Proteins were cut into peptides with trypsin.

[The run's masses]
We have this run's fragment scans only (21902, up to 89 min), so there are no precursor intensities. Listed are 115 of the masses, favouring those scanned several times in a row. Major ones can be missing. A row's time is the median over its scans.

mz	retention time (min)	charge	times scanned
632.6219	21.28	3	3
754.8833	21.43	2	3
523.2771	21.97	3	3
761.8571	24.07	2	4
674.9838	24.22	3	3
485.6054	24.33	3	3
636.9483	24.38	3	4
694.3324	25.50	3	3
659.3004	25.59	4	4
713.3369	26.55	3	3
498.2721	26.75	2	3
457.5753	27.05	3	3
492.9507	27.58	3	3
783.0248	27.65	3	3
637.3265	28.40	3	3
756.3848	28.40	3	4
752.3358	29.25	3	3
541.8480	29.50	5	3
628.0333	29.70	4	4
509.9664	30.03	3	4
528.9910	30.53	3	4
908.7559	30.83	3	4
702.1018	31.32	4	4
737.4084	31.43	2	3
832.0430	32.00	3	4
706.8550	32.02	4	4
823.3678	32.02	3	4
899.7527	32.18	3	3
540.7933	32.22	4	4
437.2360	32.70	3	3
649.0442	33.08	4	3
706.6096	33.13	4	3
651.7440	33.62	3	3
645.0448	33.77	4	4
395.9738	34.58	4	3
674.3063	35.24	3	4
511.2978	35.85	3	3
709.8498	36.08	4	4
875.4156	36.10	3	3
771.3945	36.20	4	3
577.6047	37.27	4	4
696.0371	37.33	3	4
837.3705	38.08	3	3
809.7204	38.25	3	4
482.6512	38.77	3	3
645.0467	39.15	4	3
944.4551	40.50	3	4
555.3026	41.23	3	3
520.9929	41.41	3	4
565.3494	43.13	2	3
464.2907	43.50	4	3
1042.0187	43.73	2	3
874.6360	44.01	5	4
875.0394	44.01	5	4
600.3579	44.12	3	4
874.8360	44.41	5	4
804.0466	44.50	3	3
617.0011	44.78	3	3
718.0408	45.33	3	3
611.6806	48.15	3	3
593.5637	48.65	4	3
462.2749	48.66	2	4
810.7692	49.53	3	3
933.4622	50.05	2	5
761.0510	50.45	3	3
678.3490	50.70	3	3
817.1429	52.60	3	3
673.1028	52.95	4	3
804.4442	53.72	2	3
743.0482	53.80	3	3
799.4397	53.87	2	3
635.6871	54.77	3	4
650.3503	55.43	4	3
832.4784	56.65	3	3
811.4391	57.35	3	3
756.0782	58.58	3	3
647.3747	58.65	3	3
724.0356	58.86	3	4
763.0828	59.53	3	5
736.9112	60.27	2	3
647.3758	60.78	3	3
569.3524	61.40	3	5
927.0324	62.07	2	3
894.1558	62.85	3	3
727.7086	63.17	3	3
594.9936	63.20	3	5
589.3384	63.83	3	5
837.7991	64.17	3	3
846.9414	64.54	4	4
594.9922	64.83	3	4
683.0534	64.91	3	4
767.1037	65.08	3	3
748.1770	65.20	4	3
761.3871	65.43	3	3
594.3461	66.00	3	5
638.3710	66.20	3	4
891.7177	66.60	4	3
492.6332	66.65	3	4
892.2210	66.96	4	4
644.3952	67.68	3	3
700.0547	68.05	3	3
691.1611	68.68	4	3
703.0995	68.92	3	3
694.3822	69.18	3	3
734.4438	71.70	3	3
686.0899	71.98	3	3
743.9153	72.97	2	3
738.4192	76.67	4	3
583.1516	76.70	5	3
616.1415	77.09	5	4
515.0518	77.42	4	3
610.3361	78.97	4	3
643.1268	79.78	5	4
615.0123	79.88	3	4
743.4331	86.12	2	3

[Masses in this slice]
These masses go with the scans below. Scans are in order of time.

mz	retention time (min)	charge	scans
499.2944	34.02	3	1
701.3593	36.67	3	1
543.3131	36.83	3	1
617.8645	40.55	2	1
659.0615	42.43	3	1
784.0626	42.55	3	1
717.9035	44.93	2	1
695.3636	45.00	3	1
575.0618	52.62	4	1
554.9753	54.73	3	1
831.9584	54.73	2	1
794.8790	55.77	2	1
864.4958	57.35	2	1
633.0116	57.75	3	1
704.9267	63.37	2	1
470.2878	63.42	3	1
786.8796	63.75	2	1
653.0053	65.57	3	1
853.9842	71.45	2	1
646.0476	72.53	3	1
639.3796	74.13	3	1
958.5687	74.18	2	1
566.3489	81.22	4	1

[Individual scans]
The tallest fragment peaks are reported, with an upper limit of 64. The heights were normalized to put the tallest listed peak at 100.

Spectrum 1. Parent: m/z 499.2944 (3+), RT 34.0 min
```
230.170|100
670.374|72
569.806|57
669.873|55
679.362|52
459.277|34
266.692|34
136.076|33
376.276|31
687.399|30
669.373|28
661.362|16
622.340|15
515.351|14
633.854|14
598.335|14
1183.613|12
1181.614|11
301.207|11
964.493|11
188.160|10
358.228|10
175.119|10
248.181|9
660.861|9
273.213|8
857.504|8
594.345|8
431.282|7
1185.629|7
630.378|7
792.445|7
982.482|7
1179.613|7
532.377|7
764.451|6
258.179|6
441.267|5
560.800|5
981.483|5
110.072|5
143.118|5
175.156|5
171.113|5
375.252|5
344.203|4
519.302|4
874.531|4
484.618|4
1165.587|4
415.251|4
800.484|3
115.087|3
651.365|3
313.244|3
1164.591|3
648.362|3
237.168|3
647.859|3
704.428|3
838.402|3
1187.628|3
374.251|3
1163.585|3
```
Sequence: (tmt)-AGTYGLGDRK(tmt) [very high, 99%]
Peak labels: 136.08 = imm Y | 143.12 = GL-CO internal | 171.11 = GL internal | 230.17 = tag ion | 258.18 = y2-NH3++ | 266.69 = y2++ | 273.21 = a1 | 301.21 = b1 | 344.20 = y4-NH3++ | 358.23 = b2 | 376.28 = y1 | 431.28 = a3 | 441.27 = b3-H2O | 459.28 = b3 | 515.35 = y2-NH3 | 519.30 = y7++ | 532.38 = y2 | 560.80 = b9++ | 594.35 = a4 | 598.34 = y9++ | 622.34 = b4 | 630.38 = y3-NH3 | 651.37 = a5 | 679.36 = b5 | 687.40 = y4-NH3 | 704.43 = y4 | 764.45 = a6 | 792.45 = b6 | 800.48 = y5-NH3 | 857.50 = y6-NH3 | 874.53 = y6 | 964.49 = b8

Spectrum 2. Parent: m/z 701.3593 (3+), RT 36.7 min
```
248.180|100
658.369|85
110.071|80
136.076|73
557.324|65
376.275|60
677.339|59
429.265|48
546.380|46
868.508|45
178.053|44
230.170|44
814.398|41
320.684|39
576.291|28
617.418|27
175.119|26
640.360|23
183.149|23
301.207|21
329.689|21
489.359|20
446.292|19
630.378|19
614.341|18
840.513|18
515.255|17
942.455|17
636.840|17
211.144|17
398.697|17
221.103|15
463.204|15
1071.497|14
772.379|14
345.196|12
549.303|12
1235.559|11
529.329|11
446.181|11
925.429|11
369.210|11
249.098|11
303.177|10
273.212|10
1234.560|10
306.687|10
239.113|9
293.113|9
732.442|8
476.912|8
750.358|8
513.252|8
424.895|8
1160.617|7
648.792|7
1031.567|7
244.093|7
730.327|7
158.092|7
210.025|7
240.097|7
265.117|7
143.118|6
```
Sequence: (tmt)-AQQTPLYEQHTLC(cam)GAR [very high, 99%]
Peak labels: 110.07 = imm H | 136.08 = imm Y | 158.09 = y1-NH3 | 175.12 = y1 | 183.15 = PL-CO internal | 211.14 = PL internal | 221.10 = HT-H2O internal | 230.17 = tag ion | 239.11 = HT internal | 265.12 = YE-CO internal | 273.21 = a1 | 293.11 = YE internal | 301.21 = b1 | 303.18 = y3 | 398.70 = y7-H2O++ | 429.27 = b2 | 446.18 = y4-NH3 | 463.20 = y4 | 529.33 = a3 | 557.32 = b3 | 576.29 = y5 | 630.38 = a4 | 640.36 = b4-H2O | 658.37 = b4 | 677.34 = y6 | 814.40 = y7 | 840.51 = a6 | 868.51 = b6 | 925.43 = y8-NH3 | 942.46 = y8 | 1031.57 = b7 | 1071.50 = y9 | 1160.62 = b8 | 1234.56 = y10 | 1235.56 = y10 M+1

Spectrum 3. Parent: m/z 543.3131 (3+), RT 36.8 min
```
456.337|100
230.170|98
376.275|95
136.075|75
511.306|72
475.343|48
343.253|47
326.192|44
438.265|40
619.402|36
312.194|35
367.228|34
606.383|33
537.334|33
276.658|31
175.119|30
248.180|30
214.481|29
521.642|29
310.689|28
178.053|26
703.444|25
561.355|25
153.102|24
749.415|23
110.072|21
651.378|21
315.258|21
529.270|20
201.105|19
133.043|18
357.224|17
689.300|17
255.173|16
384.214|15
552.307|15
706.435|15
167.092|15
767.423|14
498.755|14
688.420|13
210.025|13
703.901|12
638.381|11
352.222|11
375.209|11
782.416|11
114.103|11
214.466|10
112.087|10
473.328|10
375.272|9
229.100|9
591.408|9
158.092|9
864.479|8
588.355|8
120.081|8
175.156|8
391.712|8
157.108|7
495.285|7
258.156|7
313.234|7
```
Sequence: (tmt)-HAVTEASPMVK(tmt) [very high, 99%]
Peak labels: 110.07 = imm H | 230.17 = tag ion | 310.69 = b4-H2O++ | 352.22 = y4++ | 367.23 = b1 | 375.21 = b5-H2O++ | 376.28 = y1 | 384.21 = b5++ | 438.27 = b2 | 475.34 = y2 | 537.33 = b3 | 606.38 = y3 | 638.38 = b4 | 749.42 = b5-H2O | 767.42 = b5

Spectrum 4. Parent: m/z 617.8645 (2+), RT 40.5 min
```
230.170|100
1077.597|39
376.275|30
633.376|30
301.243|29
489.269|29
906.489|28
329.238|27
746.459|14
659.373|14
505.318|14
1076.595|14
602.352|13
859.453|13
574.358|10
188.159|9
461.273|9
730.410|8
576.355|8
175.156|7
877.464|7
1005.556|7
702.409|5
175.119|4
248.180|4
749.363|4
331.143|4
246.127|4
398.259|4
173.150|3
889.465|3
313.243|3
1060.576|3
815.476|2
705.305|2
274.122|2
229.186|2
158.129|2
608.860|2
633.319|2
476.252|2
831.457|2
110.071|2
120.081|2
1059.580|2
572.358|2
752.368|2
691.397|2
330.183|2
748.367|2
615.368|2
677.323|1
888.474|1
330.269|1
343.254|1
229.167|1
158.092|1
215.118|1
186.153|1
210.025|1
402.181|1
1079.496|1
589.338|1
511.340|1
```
Sequence: (tmt)-VC(cam)LGAEK(tmt) [very high, 99%]
Peak labels: 230.17 = tag ion | 246.13 = C(cam)L-CO internal | 274.12 = C(cam)L internal | 301.24 = a1 | 329.24 = b1 | 331.14 = C(cam)LG internal | 376.28 = y1 | 402.18 = C(cam)LGA internal | 461.27 = a2 | 489.27 = b2 | 505.32 = y2 | 574.36 = a3 | 576.36 = y3 | 602.35 = b3 | 608.86 = parent-H2O++ | 615.37 = y4-H2O | 633.38 = y4 | 659.37 = b4 | 730.41 = b5 | 746.46 = y5 | 831.46 = a6 | 859.45 = b6 | 888.47 = y6-H2O | 889.47 = y6-NH3 | 906.49 = y6

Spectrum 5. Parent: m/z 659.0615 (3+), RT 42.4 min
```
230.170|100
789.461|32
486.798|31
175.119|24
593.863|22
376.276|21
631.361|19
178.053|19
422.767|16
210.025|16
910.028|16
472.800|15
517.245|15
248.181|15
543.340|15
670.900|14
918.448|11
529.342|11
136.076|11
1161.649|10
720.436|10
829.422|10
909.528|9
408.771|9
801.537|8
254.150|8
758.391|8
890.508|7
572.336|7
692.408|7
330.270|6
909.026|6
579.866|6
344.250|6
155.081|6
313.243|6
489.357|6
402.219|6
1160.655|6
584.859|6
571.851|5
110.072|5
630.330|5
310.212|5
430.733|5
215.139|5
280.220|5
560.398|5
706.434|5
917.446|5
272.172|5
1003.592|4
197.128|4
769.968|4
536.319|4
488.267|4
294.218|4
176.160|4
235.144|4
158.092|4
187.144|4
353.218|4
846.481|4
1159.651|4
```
Sequence: (tmt)-K(tmt)QEQLTPGVVYVR [very high, 99%]
Peak labels: 136.08 = imm Y | 158.09 = y1-NH3 | 175.12 = y1 | 230.17 = tag ion | 254.15 = PGV internal | 294.22 = b1++ | 353.22 = PGVV internal | 422.77 = b3++ | 486.80 = b4++ | 536.32 = y4 | 543.34 = b5++ | 584.86 = b6-H2O++ | 593.86 = b6++ | 670.90 = b8++ | 692.41 = y6 | 720.44 = b9++ | 769.97 = b10++ | 789.46 = y7 | 890.51 = y8 | 1003.59 = y9

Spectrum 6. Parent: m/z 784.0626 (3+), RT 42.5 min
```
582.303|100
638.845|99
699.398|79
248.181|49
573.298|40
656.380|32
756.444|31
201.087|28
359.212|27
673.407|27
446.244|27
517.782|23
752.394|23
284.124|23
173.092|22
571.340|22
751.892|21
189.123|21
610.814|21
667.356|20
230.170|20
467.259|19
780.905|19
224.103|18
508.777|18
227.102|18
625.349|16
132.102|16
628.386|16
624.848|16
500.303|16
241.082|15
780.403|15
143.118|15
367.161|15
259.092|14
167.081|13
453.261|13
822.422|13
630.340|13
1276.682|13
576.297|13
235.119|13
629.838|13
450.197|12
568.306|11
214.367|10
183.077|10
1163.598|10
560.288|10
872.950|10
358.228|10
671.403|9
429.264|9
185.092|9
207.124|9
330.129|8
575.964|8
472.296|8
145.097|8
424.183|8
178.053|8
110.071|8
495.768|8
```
Sequence: (tmt)-QAAAQPHTEIPEGTTAEEAGI [very high, 99%]
Peak labels: 110.07 = imm H | 132.10 = y1 | 145.10 = TA-CO internal | 173.09 = TA internal | 183.08 = AE-H2O internal | 189.12 = y2 | 201.09 = AE internal | 207.12 = PH-CO internal | 227.10 = PE internal | 230.17 = tag ion | 235.12 = PH internal | 241.08 = EE-H2O internal | 259.09 = EE internal | 284.12 = PEG internal | 330.13 = AEE internal | 358.23 = b1 | 429.26 = b2 | 467.26 = b7++ | 500.30 = b3 | 508.78 = b8-H2O++ | 517.78 = b8++ | 571.34 = b4 | 573.30 = b9-H2O++ | 582.30 = b9++ | 629.84 = b10-H2O++ | 630.34 = b10-H2O++ M+1 | 638.85 = b10++ | 671.40 = a5 | 699.40 = b5 | 751.89 = b12++ | 752.39 = b12++ M+1 | 780.40 = b13++ | 780.91 = b13++ M+1 | 1163.60 = b9 | 1276.68 = b10

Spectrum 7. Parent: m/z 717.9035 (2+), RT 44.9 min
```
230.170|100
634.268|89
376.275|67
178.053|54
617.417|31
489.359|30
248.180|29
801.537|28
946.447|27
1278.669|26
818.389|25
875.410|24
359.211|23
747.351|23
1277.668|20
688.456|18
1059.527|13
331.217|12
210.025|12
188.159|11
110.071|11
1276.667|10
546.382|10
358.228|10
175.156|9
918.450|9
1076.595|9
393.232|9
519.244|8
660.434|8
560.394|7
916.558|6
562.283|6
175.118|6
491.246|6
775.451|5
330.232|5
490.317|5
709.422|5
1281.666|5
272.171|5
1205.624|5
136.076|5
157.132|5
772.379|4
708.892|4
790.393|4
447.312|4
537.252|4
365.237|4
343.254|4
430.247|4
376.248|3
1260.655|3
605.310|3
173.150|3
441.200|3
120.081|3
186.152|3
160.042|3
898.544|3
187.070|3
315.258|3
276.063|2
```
Sequence: (tmt)-EC(cam)DLAGAIK(tmt) [very high, 99%]
Peak labels: 230.17 = tag ion | 276.06 = C(cam)D internal | 331.22 = a1 | 359.21 = b1 | 376.28 = y1 | 489.36 = y2 | 491.25 = a2 | 519.24 = b2 | 560.39 = y3 | 617.42 = y4 | 634.27 = b3 | 688.46 = y5 | 708.89 = parent-H2O++ | 747.35 = b4 | 790.39 = a5 | 801.54 = y6 | 818.39 = b5 | 875.41 = b6 | 916.56 = y7 | 918.45 = a7 | 946.45 = b7 | 1059.53 = b8 | 1076.60 = y8

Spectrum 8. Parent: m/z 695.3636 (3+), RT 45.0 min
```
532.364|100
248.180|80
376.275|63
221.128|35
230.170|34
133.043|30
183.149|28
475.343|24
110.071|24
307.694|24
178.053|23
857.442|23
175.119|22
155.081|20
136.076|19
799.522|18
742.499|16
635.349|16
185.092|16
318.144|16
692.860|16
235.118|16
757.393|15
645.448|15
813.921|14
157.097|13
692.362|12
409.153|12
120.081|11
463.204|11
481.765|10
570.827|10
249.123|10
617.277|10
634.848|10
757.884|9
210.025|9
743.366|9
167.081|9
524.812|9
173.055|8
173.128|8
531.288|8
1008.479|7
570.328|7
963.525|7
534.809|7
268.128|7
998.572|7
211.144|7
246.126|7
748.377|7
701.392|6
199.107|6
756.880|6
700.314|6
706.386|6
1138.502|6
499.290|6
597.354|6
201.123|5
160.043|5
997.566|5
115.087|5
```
Sequence: TFC(cam)IPHGGGGPGM(ox)GPIGVK(tmt) [high, 85%]; else another sequence or form [very low, 15%]
Peak labels: 110.07 = imm H | 120.08 = imm F | 133.04 = imm C(cam) | 221.13 = a2 | 230.17 = tag ion | 249.12 = b2 | 376.28 = y1 | 409.15 = b3 | 463.20 = PHGGGG internal | 475.34 = y2 | 532.36 = y3 | 645.45 = y4 | 742.50 = y5 | 799.52 = y6 | 1138.50 = b12

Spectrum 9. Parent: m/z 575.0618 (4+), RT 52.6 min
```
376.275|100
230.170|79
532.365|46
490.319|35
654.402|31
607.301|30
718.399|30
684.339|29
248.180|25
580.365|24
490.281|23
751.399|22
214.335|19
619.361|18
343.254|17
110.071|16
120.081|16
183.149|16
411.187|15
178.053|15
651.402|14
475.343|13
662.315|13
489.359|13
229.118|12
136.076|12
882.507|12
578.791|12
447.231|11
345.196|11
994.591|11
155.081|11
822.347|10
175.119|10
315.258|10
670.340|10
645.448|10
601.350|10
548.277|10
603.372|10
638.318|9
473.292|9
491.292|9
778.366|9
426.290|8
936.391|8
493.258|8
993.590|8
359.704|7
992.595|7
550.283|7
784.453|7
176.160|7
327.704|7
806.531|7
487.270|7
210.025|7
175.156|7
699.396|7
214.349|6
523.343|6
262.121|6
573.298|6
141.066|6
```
Compared with scan 8, the neutral mass is about 213.15 Da heavier. The peaks in common include that scan's y1, y2, y3 and y4.
Sequence: (tmt)-TFC(cam)IPHGGGGPGMGPIGVK(tmt) [very high, 99%]
Peak labels: 110.07 = imm H | 120.08 = imm F | 230.17 = tag ion | 376.28 = y1 | 475.34 = y2 | 493.26 = b6++ | 532.37 = y3 | 550.28 = b8++ | 578.79 = b9++ | 607.30 = b10++ | 638.32 = b3 | 645.45 = y4 | 684.34 = b12++ | 751.40 = b4 | 778.37 = b14++

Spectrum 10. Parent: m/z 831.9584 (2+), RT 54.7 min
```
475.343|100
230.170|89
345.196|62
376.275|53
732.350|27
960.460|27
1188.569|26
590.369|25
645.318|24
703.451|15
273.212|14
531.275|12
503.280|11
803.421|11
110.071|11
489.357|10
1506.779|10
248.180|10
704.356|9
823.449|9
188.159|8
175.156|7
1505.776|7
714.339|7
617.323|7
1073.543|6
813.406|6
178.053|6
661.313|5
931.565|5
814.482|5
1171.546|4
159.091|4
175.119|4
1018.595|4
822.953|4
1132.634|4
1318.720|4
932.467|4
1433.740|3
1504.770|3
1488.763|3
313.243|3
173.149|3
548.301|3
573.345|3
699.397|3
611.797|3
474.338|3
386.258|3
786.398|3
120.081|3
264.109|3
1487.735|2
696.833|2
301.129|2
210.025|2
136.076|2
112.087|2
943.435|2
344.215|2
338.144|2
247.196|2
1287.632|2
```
Sequence: (tmt)-DWNSVEIDVK(tmt) [very high, 99%]
Peak labels: 159.09 = imm W | 230.17 = tag ion | 301.13 = WN internal | 345.20 = b1 | 376.28 = y1 | 475.34 = y2 | 503.28 = a2 | 531.28 = b2 | 573.35 = y3-NH3 | 590.37 = y3 | 617.32 = a3 | 645.32 = b3 | 703.45 = y4 | 704.36 = a4 | 714.34 = b4-H2O | 732.35 = b4 | 813.41 = b5-H2O | 814.48 = y5-H2O | 822.95 = parent-H2O++ | 823.45 = parent-NH3++ | 931.57 = y6 | 932.47 = a6 | 943.44 = b6-NH3 | 960.46 = b6 | 1018.60 = y7 | 1073.54 = b7 | 1132.63 = y8 | 1171.55 = b8-NH3 | 1188.57 = b8 | 1287.63 = b9 | 1318.72 = y9

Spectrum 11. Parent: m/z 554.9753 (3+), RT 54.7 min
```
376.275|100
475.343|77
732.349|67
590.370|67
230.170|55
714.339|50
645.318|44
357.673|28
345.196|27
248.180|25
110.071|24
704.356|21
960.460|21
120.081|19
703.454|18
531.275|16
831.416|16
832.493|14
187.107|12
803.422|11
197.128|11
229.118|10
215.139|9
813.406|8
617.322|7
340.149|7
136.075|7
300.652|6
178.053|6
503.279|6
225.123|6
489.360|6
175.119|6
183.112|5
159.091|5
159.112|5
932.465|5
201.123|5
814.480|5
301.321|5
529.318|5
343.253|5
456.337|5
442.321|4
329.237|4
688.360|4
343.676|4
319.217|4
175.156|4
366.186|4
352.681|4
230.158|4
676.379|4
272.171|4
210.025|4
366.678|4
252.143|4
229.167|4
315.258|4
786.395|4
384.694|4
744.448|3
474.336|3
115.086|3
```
The same neutral mass as scan 10, in a different charge state and at about the same time. The peaks in common include that scan's b2, b3, b4, b6, y1, y2, y3 and y4.
Sequence: (tmt)-DWNSVEIDVK(tmt) [very high, 99%]
Peak labels: 159.09 = imm W | 159.11 = SV-CO internal | 187.11 = SV internal | 201.12 = VE-CO internal | 229.12 = VE internal | 230.17 = tag ion | 345.20 = b1 | 376.28 = y1 | 475.34 = y2 | 503.28 = a2 | 531.28 = b2 | 590.37 = y3 | 617.32 = a3 | 645.32 = b3 | 703.45 = y4 | 704.36 = a4 | 714.34 = b4-H2O | 732.35 = b4 | 803.42 = a5 | 813.41 = b5-H2O | 814.48 = y5-H2O | 831.42 = b5 | 832.49 = y5 | 932.47 = a6 | 960.46 = b6

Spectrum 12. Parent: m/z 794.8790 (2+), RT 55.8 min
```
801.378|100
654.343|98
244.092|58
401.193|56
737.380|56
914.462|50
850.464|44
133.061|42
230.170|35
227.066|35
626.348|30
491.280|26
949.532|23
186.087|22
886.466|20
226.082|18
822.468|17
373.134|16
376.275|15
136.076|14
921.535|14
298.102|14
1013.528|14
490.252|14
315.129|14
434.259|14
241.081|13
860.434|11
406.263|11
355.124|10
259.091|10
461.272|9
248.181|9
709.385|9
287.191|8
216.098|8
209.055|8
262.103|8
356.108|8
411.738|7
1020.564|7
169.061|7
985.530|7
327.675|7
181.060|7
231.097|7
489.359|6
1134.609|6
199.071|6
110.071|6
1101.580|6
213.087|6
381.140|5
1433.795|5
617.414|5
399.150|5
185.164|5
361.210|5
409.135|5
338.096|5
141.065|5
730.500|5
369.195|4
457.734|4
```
Sequence: (tmt)-GFGYM(ox)LVANEEN [very high, 99%]
Peak labels: 133.06 = y1 | 136.08 = imm Y | 186.09 = AN internal | 230.17 = tag ion | 231.10 = EE-CO internal | 241.08 = EE-H2O internal | 244.09 = y2-H2O | 259.09 = EE internal | 262.10 = y2 | 287.19 = b1 | 315.13 = ANE internal | 373.13 = y3-H2O | 406.26 = a2 | 434.26 = b2 | 491.28 = b3 | 626.35 = a4 | 654.34 = b4 | 737.38 = b5-CH4SO | 801.38 = b5 | 850.46 = b6-CH4SO | 886.47 = a6 | 914.46 = b6 | 949.53 = b7-CH4SO | 985.53 = a7 | 1013.53 = b7 | 1020.56 = b8-CH4SO | 1134.61 = b9-CH4SO
Further peaks fit a co-eluting peptide: (tmt)-MELQEIQLK(tmt) [z=2] - 376.28 = y1 | 489.36 = y2 | 490.25 = b2 | 617.41 = y3 | 730.50 = y4 | 860.43 = b5 | 1101.58 = b7

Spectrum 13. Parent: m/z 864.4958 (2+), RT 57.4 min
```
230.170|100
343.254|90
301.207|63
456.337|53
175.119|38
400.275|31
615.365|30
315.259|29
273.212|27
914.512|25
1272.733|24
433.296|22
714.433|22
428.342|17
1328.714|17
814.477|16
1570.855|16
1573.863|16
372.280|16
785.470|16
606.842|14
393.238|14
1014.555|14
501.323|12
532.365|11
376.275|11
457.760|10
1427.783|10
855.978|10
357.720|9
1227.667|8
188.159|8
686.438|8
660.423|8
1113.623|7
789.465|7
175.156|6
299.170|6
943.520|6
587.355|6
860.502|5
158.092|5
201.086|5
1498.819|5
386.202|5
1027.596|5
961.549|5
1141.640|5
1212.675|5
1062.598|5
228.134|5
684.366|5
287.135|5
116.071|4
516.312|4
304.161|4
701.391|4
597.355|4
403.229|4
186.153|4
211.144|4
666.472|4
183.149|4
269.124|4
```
Sequence: (tmt)-AVTNVAELNALVER [very high, 99%]
Peak labels: 158.09 = y1-NH3 | 175.12 = y1 | 201.09 = AE internal | 228.13 = LN internal | 230.17 = tag ion | 273.21 = a1 | 287.14 = y2-NH3 | 299.17 = LNA internal | 301.21 = b1 | 304.16 = y2 | 372.28 = a2 | 386.20 = y3-NH3 | 400.28 = b2 | 403.23 = y3 | 501.32 = b3 | 516.31 = y4 | 587.36 = y5 | 597.36 = b4-H2O | 615.37 = b4 | 684.37 = y6-NH3 | 686.44 = a5 | 701.39 = y6 | 714.43 = b5 | 785.47 = b6 | 814.48 = y7 | 855.98 = parent-NH3++ | 914.51 = b7 | 943.52 = y8 | 1014.56 = y9 | 1027.60 = b8 | 1113.62 = y10 | 1141.64 = b9 | 1212.68 = b10 | 1227.67 = y11 | 1328.71 = y12 | 1427.78 = y13

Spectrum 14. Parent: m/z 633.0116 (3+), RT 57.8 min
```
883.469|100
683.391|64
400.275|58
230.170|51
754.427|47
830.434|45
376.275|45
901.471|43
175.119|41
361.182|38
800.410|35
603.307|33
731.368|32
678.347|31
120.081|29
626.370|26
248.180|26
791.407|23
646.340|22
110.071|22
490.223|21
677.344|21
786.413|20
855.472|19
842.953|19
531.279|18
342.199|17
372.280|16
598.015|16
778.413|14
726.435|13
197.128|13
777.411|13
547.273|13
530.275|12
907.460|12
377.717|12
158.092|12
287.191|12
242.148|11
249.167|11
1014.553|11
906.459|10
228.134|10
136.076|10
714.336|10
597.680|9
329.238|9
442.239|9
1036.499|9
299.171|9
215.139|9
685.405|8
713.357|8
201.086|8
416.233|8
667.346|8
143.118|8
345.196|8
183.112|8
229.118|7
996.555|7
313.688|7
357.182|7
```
Sequence: (tmt)-GLPEGAEIAVQLEGER [very high, 99%]
Peak labels: 158.09 = y1-NH3 | 175.12 = y1 | 201.09 = AE internal | 228.13 = VQ internal | 230.17 = tag ion | 242.15 = QL internal | 287.19 = b1 | 299.17 = AVQ internal | 357.18 = y6-H2O++ | 361.18 = y3 | 372.28 = a2 | 400.28 = b2 | 490.22 = y4 | 603.31 = y5 | 626.37 = b4 | 683.39 = b5 | 713.36 = y6-H2O | 714.34 = y6-NH3 | 726.44 = a6 | 731.37 = y6 | 754.43 = b6 | 830.43 = y7 | 855.47 = a7 | 883.47 = b7 | 901.47 = y8 | 996.56 = b8 | 1014.55 = y9

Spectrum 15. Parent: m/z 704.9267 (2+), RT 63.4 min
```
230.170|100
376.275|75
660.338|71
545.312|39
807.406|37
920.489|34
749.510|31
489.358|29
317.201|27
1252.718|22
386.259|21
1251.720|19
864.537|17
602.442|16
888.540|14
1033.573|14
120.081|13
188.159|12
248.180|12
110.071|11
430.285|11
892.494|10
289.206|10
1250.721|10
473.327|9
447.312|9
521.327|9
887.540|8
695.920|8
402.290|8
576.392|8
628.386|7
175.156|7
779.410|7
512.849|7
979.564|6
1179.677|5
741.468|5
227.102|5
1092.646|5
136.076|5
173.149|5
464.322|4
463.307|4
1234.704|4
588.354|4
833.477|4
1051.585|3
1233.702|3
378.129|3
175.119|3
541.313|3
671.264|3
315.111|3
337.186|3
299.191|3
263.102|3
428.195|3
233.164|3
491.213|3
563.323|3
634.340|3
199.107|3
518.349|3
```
Sequence: (tmt)-SLDDFLIK(tmt) [very high, 99%]
Peak labels: 120.08 = imm F | 230.17 = tag ion | 263.10 = DF internal | 289.21 = a1 | 317.20 = b1 | 376.28 = y1 | 378.13 = DDF internal | 402.29 = a2 | 430.29 = b2 | 489.36 = y2 | 491.21 = LDDF internal | 545.31 = b3 | 602.44 = y3 | 660.34 = b4 | 695.92 = parent-H2O++ | 749.51 = y4 | 779.41 = a5 | 807.41 = b5 | 864.54 = y5 | 892.49 = a6 | 920.49 = b6 | 979.56 = y6 | 1033.57 = b7 | 1092.65 = y7

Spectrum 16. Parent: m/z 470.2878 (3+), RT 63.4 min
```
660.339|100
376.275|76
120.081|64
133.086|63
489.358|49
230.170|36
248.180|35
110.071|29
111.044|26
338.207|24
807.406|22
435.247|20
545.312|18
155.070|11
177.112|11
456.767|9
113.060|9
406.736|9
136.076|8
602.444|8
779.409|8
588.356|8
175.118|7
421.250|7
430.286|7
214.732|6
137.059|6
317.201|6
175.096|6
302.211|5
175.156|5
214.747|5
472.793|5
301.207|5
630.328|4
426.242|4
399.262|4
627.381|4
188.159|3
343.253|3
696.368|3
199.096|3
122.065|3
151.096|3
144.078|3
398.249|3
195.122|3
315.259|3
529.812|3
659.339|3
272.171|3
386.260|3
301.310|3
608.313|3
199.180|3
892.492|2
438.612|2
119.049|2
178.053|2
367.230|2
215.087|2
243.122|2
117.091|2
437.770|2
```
Same neutral mass as scan 15, at another charge and at about the same time. Recurring here: scan 15's b1, b2, b3, b4, b5, y1, y2 and y3.
Sequence: (tmt)-SLDDFLIK(tmt) [very high, 99%]
Peak labels: 120.08 = imm F | 230.17 = tag ion | 317.20 = b1 | 376.28 = y1 | 430.29 = b2 | 489.36 = y2 | 545.31 = b3 | 602.44 = y3 | 660.34 = b4 | 779.41 = a5 | 807.41 = b5

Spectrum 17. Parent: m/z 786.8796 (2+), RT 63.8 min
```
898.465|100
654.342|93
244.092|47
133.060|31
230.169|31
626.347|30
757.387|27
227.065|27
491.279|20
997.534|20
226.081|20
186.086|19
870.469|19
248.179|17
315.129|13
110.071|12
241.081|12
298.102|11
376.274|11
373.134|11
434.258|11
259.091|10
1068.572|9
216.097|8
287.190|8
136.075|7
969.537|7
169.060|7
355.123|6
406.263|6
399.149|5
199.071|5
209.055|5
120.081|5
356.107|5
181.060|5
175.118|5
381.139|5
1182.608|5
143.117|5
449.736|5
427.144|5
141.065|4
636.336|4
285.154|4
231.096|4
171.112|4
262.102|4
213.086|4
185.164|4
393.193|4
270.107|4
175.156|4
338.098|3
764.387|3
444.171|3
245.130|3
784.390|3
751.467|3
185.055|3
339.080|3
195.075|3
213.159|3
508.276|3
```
Compared with scan 12, the neutral mass is about 16.00 Da lighter. Recurring here: scan 12's b1, b2, b3, b4, y1 and y2. Shifted by that mass: that scan's b6 to 898.47, b7 to 997.53.
Sequence: (tmt)-GFGYMLVANEEN [very high, 99%]
Peak labels: 120.08 = imm F | 133.06 = y1 | 136.08 = imm Y | 143.12 = VA-CO internal | 171.11 = VA internal | 185.16 = LV-CO internal | 186.09 = AN internal | 213.16 = LV internal | 230.17 = tag ion | 231.10 = EE-CO internal | 241.08 = EE-H2O internal | 244.09 = y2-H2O | 245.13 = ML internal | 259.09 = EE internal | 262.10 = y2 | 285.15 = VAN internal | 287.19 = b1 | 315.13 = ANE internal | 373.13 = y3-H2O | 406.26 = a2 | 434.26 = b2 | 444.17 = ANEE internal | 491.28 = b3 | 626.35 = a4 | 636.34 = b4-H2O | 654.34 = b4 | 870.47 = a6 | 898.47 = b6 | 969.54 = a7 | 997.53 = b7 | 1068.57 = b8 | 1182.61 = b9

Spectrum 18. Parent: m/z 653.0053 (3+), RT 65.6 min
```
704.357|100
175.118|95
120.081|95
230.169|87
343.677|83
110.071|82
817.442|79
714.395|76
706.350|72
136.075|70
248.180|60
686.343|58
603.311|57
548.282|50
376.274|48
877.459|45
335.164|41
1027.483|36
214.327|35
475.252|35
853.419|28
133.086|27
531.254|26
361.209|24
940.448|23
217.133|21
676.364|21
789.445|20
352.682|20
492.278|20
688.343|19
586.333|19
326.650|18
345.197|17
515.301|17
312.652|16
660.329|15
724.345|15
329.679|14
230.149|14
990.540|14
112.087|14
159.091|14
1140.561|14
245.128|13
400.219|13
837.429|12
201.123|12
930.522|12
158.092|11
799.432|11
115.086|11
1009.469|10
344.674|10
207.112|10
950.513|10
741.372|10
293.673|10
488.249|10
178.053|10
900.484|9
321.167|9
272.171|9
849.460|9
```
Sequence: (tmt)-MNQTLLSSFGTPFER [very high, 99%]
Peak labels: 112.09 = imm R-NH3 | 120.08 = imm F | 158.09 = y1-NH3 | 175.12 = y1 | 201.12 = LS internal | 217.13 = PF-CO internal | 230.17 = tag ion | 245.13 = PF internal | 344.67 = y6-H2O++ | 361.21 = b1 | 475.25 = b2 | 531.25 = y4-NH3 | 548.28 = y4 | 603.31 = b3 | 676.36 = a4 | 686.34 = b4-H2O | 688.34 = y6-H2O | 704.36 = b4 | 706.35 = y6 | 789.45 = a5 | 799.43 = b5-H2O | 817.44 = b5 | 853.42 = y7 | 930.52 = b6 | 940.45 = y8 | 1009.47 = y9-H2O | 1027.48 = y9 | 1140.56 = y10
Further peaks fit a co-eluting peptide: (tmt)-DIGAQYIIIGHSERR [z=3] - 515.30 = b3 | 714.40 = b5 | 741.37 = y6 | 877.46 = b6 | 990.54 = b7

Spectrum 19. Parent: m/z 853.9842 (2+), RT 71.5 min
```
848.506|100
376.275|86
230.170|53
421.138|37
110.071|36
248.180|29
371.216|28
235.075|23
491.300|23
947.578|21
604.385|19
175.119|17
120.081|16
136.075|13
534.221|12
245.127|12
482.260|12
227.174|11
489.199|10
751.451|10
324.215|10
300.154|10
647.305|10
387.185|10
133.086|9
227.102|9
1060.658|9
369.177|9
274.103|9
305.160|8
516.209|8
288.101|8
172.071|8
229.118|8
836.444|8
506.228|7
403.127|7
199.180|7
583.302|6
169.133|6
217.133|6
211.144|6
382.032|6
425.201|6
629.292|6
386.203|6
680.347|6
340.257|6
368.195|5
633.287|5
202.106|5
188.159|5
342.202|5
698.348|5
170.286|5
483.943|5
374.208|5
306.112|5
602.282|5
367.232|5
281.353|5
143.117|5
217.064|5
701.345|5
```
Sequence: M(ox)SADLLIVPFIDK(tmt) [very high, 99%]
Peak labels: 120.08 = imm F | 199.18 = LL-CO internal | 217.06 = b2-H2O | 217.13 = PF-CO internal | 227.17 = LL internal | 229.12 = DL internal | 230.17 = tag ion | 235.08 = b2 | 245.13 = PF internal | 274.10 = SAD internal | 288.10 = b3-H2O | 300.15 = ADL internal | 306.11 = b3 | 340.26 = LLI internal | 342.20 = DLL internal | 376.28 = y1 | 387.19 = SADL internal | 403.13 = b4-H2O | 421.14 = b4 | 491.30 = y2 | 506.23 = a5 | 516.21 = b5-H2O | 534.22 = b5 | 604.39 = y3 | 629.29 = b6-H2O | 647.31 = b6 | 751.45 = y4 | 848.51 = y5 | 947.58 = y6 | 1060.66 = y7

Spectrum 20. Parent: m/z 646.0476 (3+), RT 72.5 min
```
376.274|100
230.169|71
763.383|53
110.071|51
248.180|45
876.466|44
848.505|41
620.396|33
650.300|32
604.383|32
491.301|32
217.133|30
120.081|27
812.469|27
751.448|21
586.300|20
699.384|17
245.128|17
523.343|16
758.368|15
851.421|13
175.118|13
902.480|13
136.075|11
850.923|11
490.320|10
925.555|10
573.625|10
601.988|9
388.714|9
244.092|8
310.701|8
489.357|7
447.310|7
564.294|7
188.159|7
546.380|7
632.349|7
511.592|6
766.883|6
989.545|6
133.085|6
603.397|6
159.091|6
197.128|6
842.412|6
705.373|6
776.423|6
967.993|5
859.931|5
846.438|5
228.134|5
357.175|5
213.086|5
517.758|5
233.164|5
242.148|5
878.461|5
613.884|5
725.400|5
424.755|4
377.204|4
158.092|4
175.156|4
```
Relative to scan 19, this peptide measures about 229.17 Da heavier. The peaks in common include that scan's y1, y2, y3, y4 and y5. Moved by the same mass: that scan's b4 to 650.30, b5 to 763.38, b6 to 876.47.
Sequence: (tmt)-M(ox)SADLLIVPFIDK(tmt) [very high, 99%]
Peak labels: 120.08 = imm F | 230.17 = tag ion | 376.27 = y1 | 377.20 = b1 | 424.76 = y5++ | 491.30 = y2 | 586.30 = b4-CH4SO | 604.38 = y3 | 650.30 = b4 | 699.38 = b5-CH4SO | 751.45 = y4 | 763.38 = b5 | 812.47 = b6-CH4SO | 848.51 = y5 | 876.47 = b6 | 925.56 = b7-CH4SO | 989.55 = b7

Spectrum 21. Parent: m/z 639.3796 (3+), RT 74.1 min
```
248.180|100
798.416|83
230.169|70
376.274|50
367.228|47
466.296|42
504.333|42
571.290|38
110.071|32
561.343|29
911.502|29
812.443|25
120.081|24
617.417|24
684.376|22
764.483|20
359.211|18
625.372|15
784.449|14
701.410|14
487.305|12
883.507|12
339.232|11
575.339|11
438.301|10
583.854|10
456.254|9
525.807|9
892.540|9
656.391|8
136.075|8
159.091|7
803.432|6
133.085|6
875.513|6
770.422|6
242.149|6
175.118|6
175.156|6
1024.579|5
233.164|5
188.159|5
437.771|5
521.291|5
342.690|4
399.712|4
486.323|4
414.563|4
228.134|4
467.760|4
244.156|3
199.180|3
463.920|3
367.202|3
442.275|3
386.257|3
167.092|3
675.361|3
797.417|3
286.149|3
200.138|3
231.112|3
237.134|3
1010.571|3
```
Sequence: (tmt)-EPDLNLLQFLQK(tmt) [very high, 99%]
Peak labels: 120.08 = imm F | 230.17 = tag ion | 244.16 = y2-NH3++ | 359.21 = b1 | 376.27 = y1 | 486.32 = y2-H2O | 487.31 = y2-NH3 | 504.33 = y2 | 571.29 = b3 | 617.42 = y3 | 684.38 = b4 | 764.48 = y4 | 770.42 = a5 | 798.42 = b5 | 875.51 = y5-NH3 | 883.51 = a6 | 892.54 = y5 | 911.50 = b6 | 1024.58 = b7

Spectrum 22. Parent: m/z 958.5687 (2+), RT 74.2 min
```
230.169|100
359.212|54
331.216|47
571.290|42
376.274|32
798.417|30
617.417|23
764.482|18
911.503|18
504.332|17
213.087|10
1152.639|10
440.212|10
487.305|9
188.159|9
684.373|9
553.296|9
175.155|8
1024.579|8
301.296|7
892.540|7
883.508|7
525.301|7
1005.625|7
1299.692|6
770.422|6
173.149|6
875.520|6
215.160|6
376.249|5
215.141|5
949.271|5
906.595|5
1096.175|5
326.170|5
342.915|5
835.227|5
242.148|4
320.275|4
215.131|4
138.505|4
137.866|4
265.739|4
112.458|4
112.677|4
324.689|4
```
The same neutral mass as scan 21, at another charge and at about the same time. Shared peaks include that scan's b5, b6, b7, y1, y2, y3, y4 and y5.
Sequence: (tmt)-EPDLNLLQFLQK(tmt) [very high, 99%]
Peak labels: 213.09 = PD internal | 230.17 = tag ion | 242.15 = LQ internal | 326.17 = PDL internal | 331.22 = a1 | 359.21 = b1 | 376.27 = y1 | 440.21 = PDLN internal | 487.31 = y2-NH3 | 504.33 = y2 | 553.30 = PDLNL internal | 571.29 = b3 | 617.42 = y3 | 684.37 = b4 | 764.48 = y4 | 770.42 = a5 | 798.42 = b5 | 875.52 = y5-NH3 | 883.51 = a6 | 892.54 = y5 | 911.50 = b6 | 1005.63 = y6 | 1024.58 = b7 | 1152.64 = b8

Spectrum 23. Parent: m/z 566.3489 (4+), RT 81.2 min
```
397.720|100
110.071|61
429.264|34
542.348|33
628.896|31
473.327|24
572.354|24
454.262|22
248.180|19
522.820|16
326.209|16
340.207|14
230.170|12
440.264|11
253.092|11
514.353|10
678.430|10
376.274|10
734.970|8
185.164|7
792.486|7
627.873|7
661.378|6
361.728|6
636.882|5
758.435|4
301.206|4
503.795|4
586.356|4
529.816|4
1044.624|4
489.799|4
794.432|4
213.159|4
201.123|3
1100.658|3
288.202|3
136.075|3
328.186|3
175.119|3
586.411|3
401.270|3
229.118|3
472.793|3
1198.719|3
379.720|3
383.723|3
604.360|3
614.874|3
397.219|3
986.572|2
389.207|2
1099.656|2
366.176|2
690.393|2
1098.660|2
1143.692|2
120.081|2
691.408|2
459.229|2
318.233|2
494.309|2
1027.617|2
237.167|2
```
Sequence: (tmt)-AQIHDLVLVGGSTRIPK(tmt) [very high, 99%]
Peak labels: 110.07 = imm H | 185.16 = LV-CO internal | 201.12 = DL-CO internal | 213.16 = LV internal | 229.12 = DL internal | 230.17 = tag ion | 237.17 = y2++ | 253.09 = HD internal | 301.21 = b1 | 328.19 = DLV internal | 340.21 = b4++ | 366.18 = IHD internal | 376.27 = y1 | 389.21 = b5-NH3++ | 397.72 = b5++ | 401.27 = a2 | 429.26 = b2 | 454.26 = b6++ | 473.33 = y2 | 494.31 = y7++ | 503.80 = b7++ | 514.35 = a3 | 522.82 = y8++ | 542.35 = b3 | 572.35 = y9++ | 586.41 = y3 | 628.90 = y10++ | 678.43 = y11++ | 734.97 = y12++ | 792.49 = y13++ | 794.43 = b5 | 1044.62 = y8 | 1143.69 = y9

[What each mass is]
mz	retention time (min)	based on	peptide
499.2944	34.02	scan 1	(tmt)-AGTYGLGDRK(tmt)
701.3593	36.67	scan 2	(tmt)-AQQTPLYEQHTLC(cam)GAR
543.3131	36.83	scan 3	(tmt)-HAVTEASPMVK(tmt)
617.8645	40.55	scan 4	(tmt)-VC(cam)LGAEK(tmt)
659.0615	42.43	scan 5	(tmt)-K(tmt)QEQLTPGVVYVR
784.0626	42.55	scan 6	(tmt)-QAAAQPHTEIPEGTTAEEAGI
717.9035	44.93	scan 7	(tmt)-EC(cam)DLAGAIK(tmt)
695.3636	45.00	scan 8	TFC(cam)IPHGGGGPGM(ox)GPIGVK(tmt)
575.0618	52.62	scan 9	(tmt)-TFC(cam)IPHGGGGPGMGPIGVK(tmt)
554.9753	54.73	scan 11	(tmt)-DWNSVEIDVK(tmt)
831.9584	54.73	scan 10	(tmt)-DWNSVEIDVK(tmt)
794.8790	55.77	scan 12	(tmt)-GFGYM(ox)LVANEEN
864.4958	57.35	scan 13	(tmt)-AVTNVAELNALVER
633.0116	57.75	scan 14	(tmt)-GLPEGAEIAVQLEGER
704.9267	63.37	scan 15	(tmt)-SLDDFLIK(tmt)
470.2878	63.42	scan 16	(tmt)-SLDDFLIK(tmt)
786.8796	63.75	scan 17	(tmt)-GFGYMLVANEEN
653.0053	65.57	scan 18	(tmt)-MNQTLLSSFGTPFER
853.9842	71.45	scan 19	M(ox)SADLLIVPFIDK(tmt)
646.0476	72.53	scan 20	(tmt)-M(ox)SADLLIVPFIDK(tmt)
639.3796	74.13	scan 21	(tmt)-EPDLNLLQFLQK(tmt)
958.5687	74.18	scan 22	(tmt)-EPDLNLLQFLQK(tmt)
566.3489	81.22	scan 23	(tmt)-AQIHDLVLVGGSTRIPK(tmt)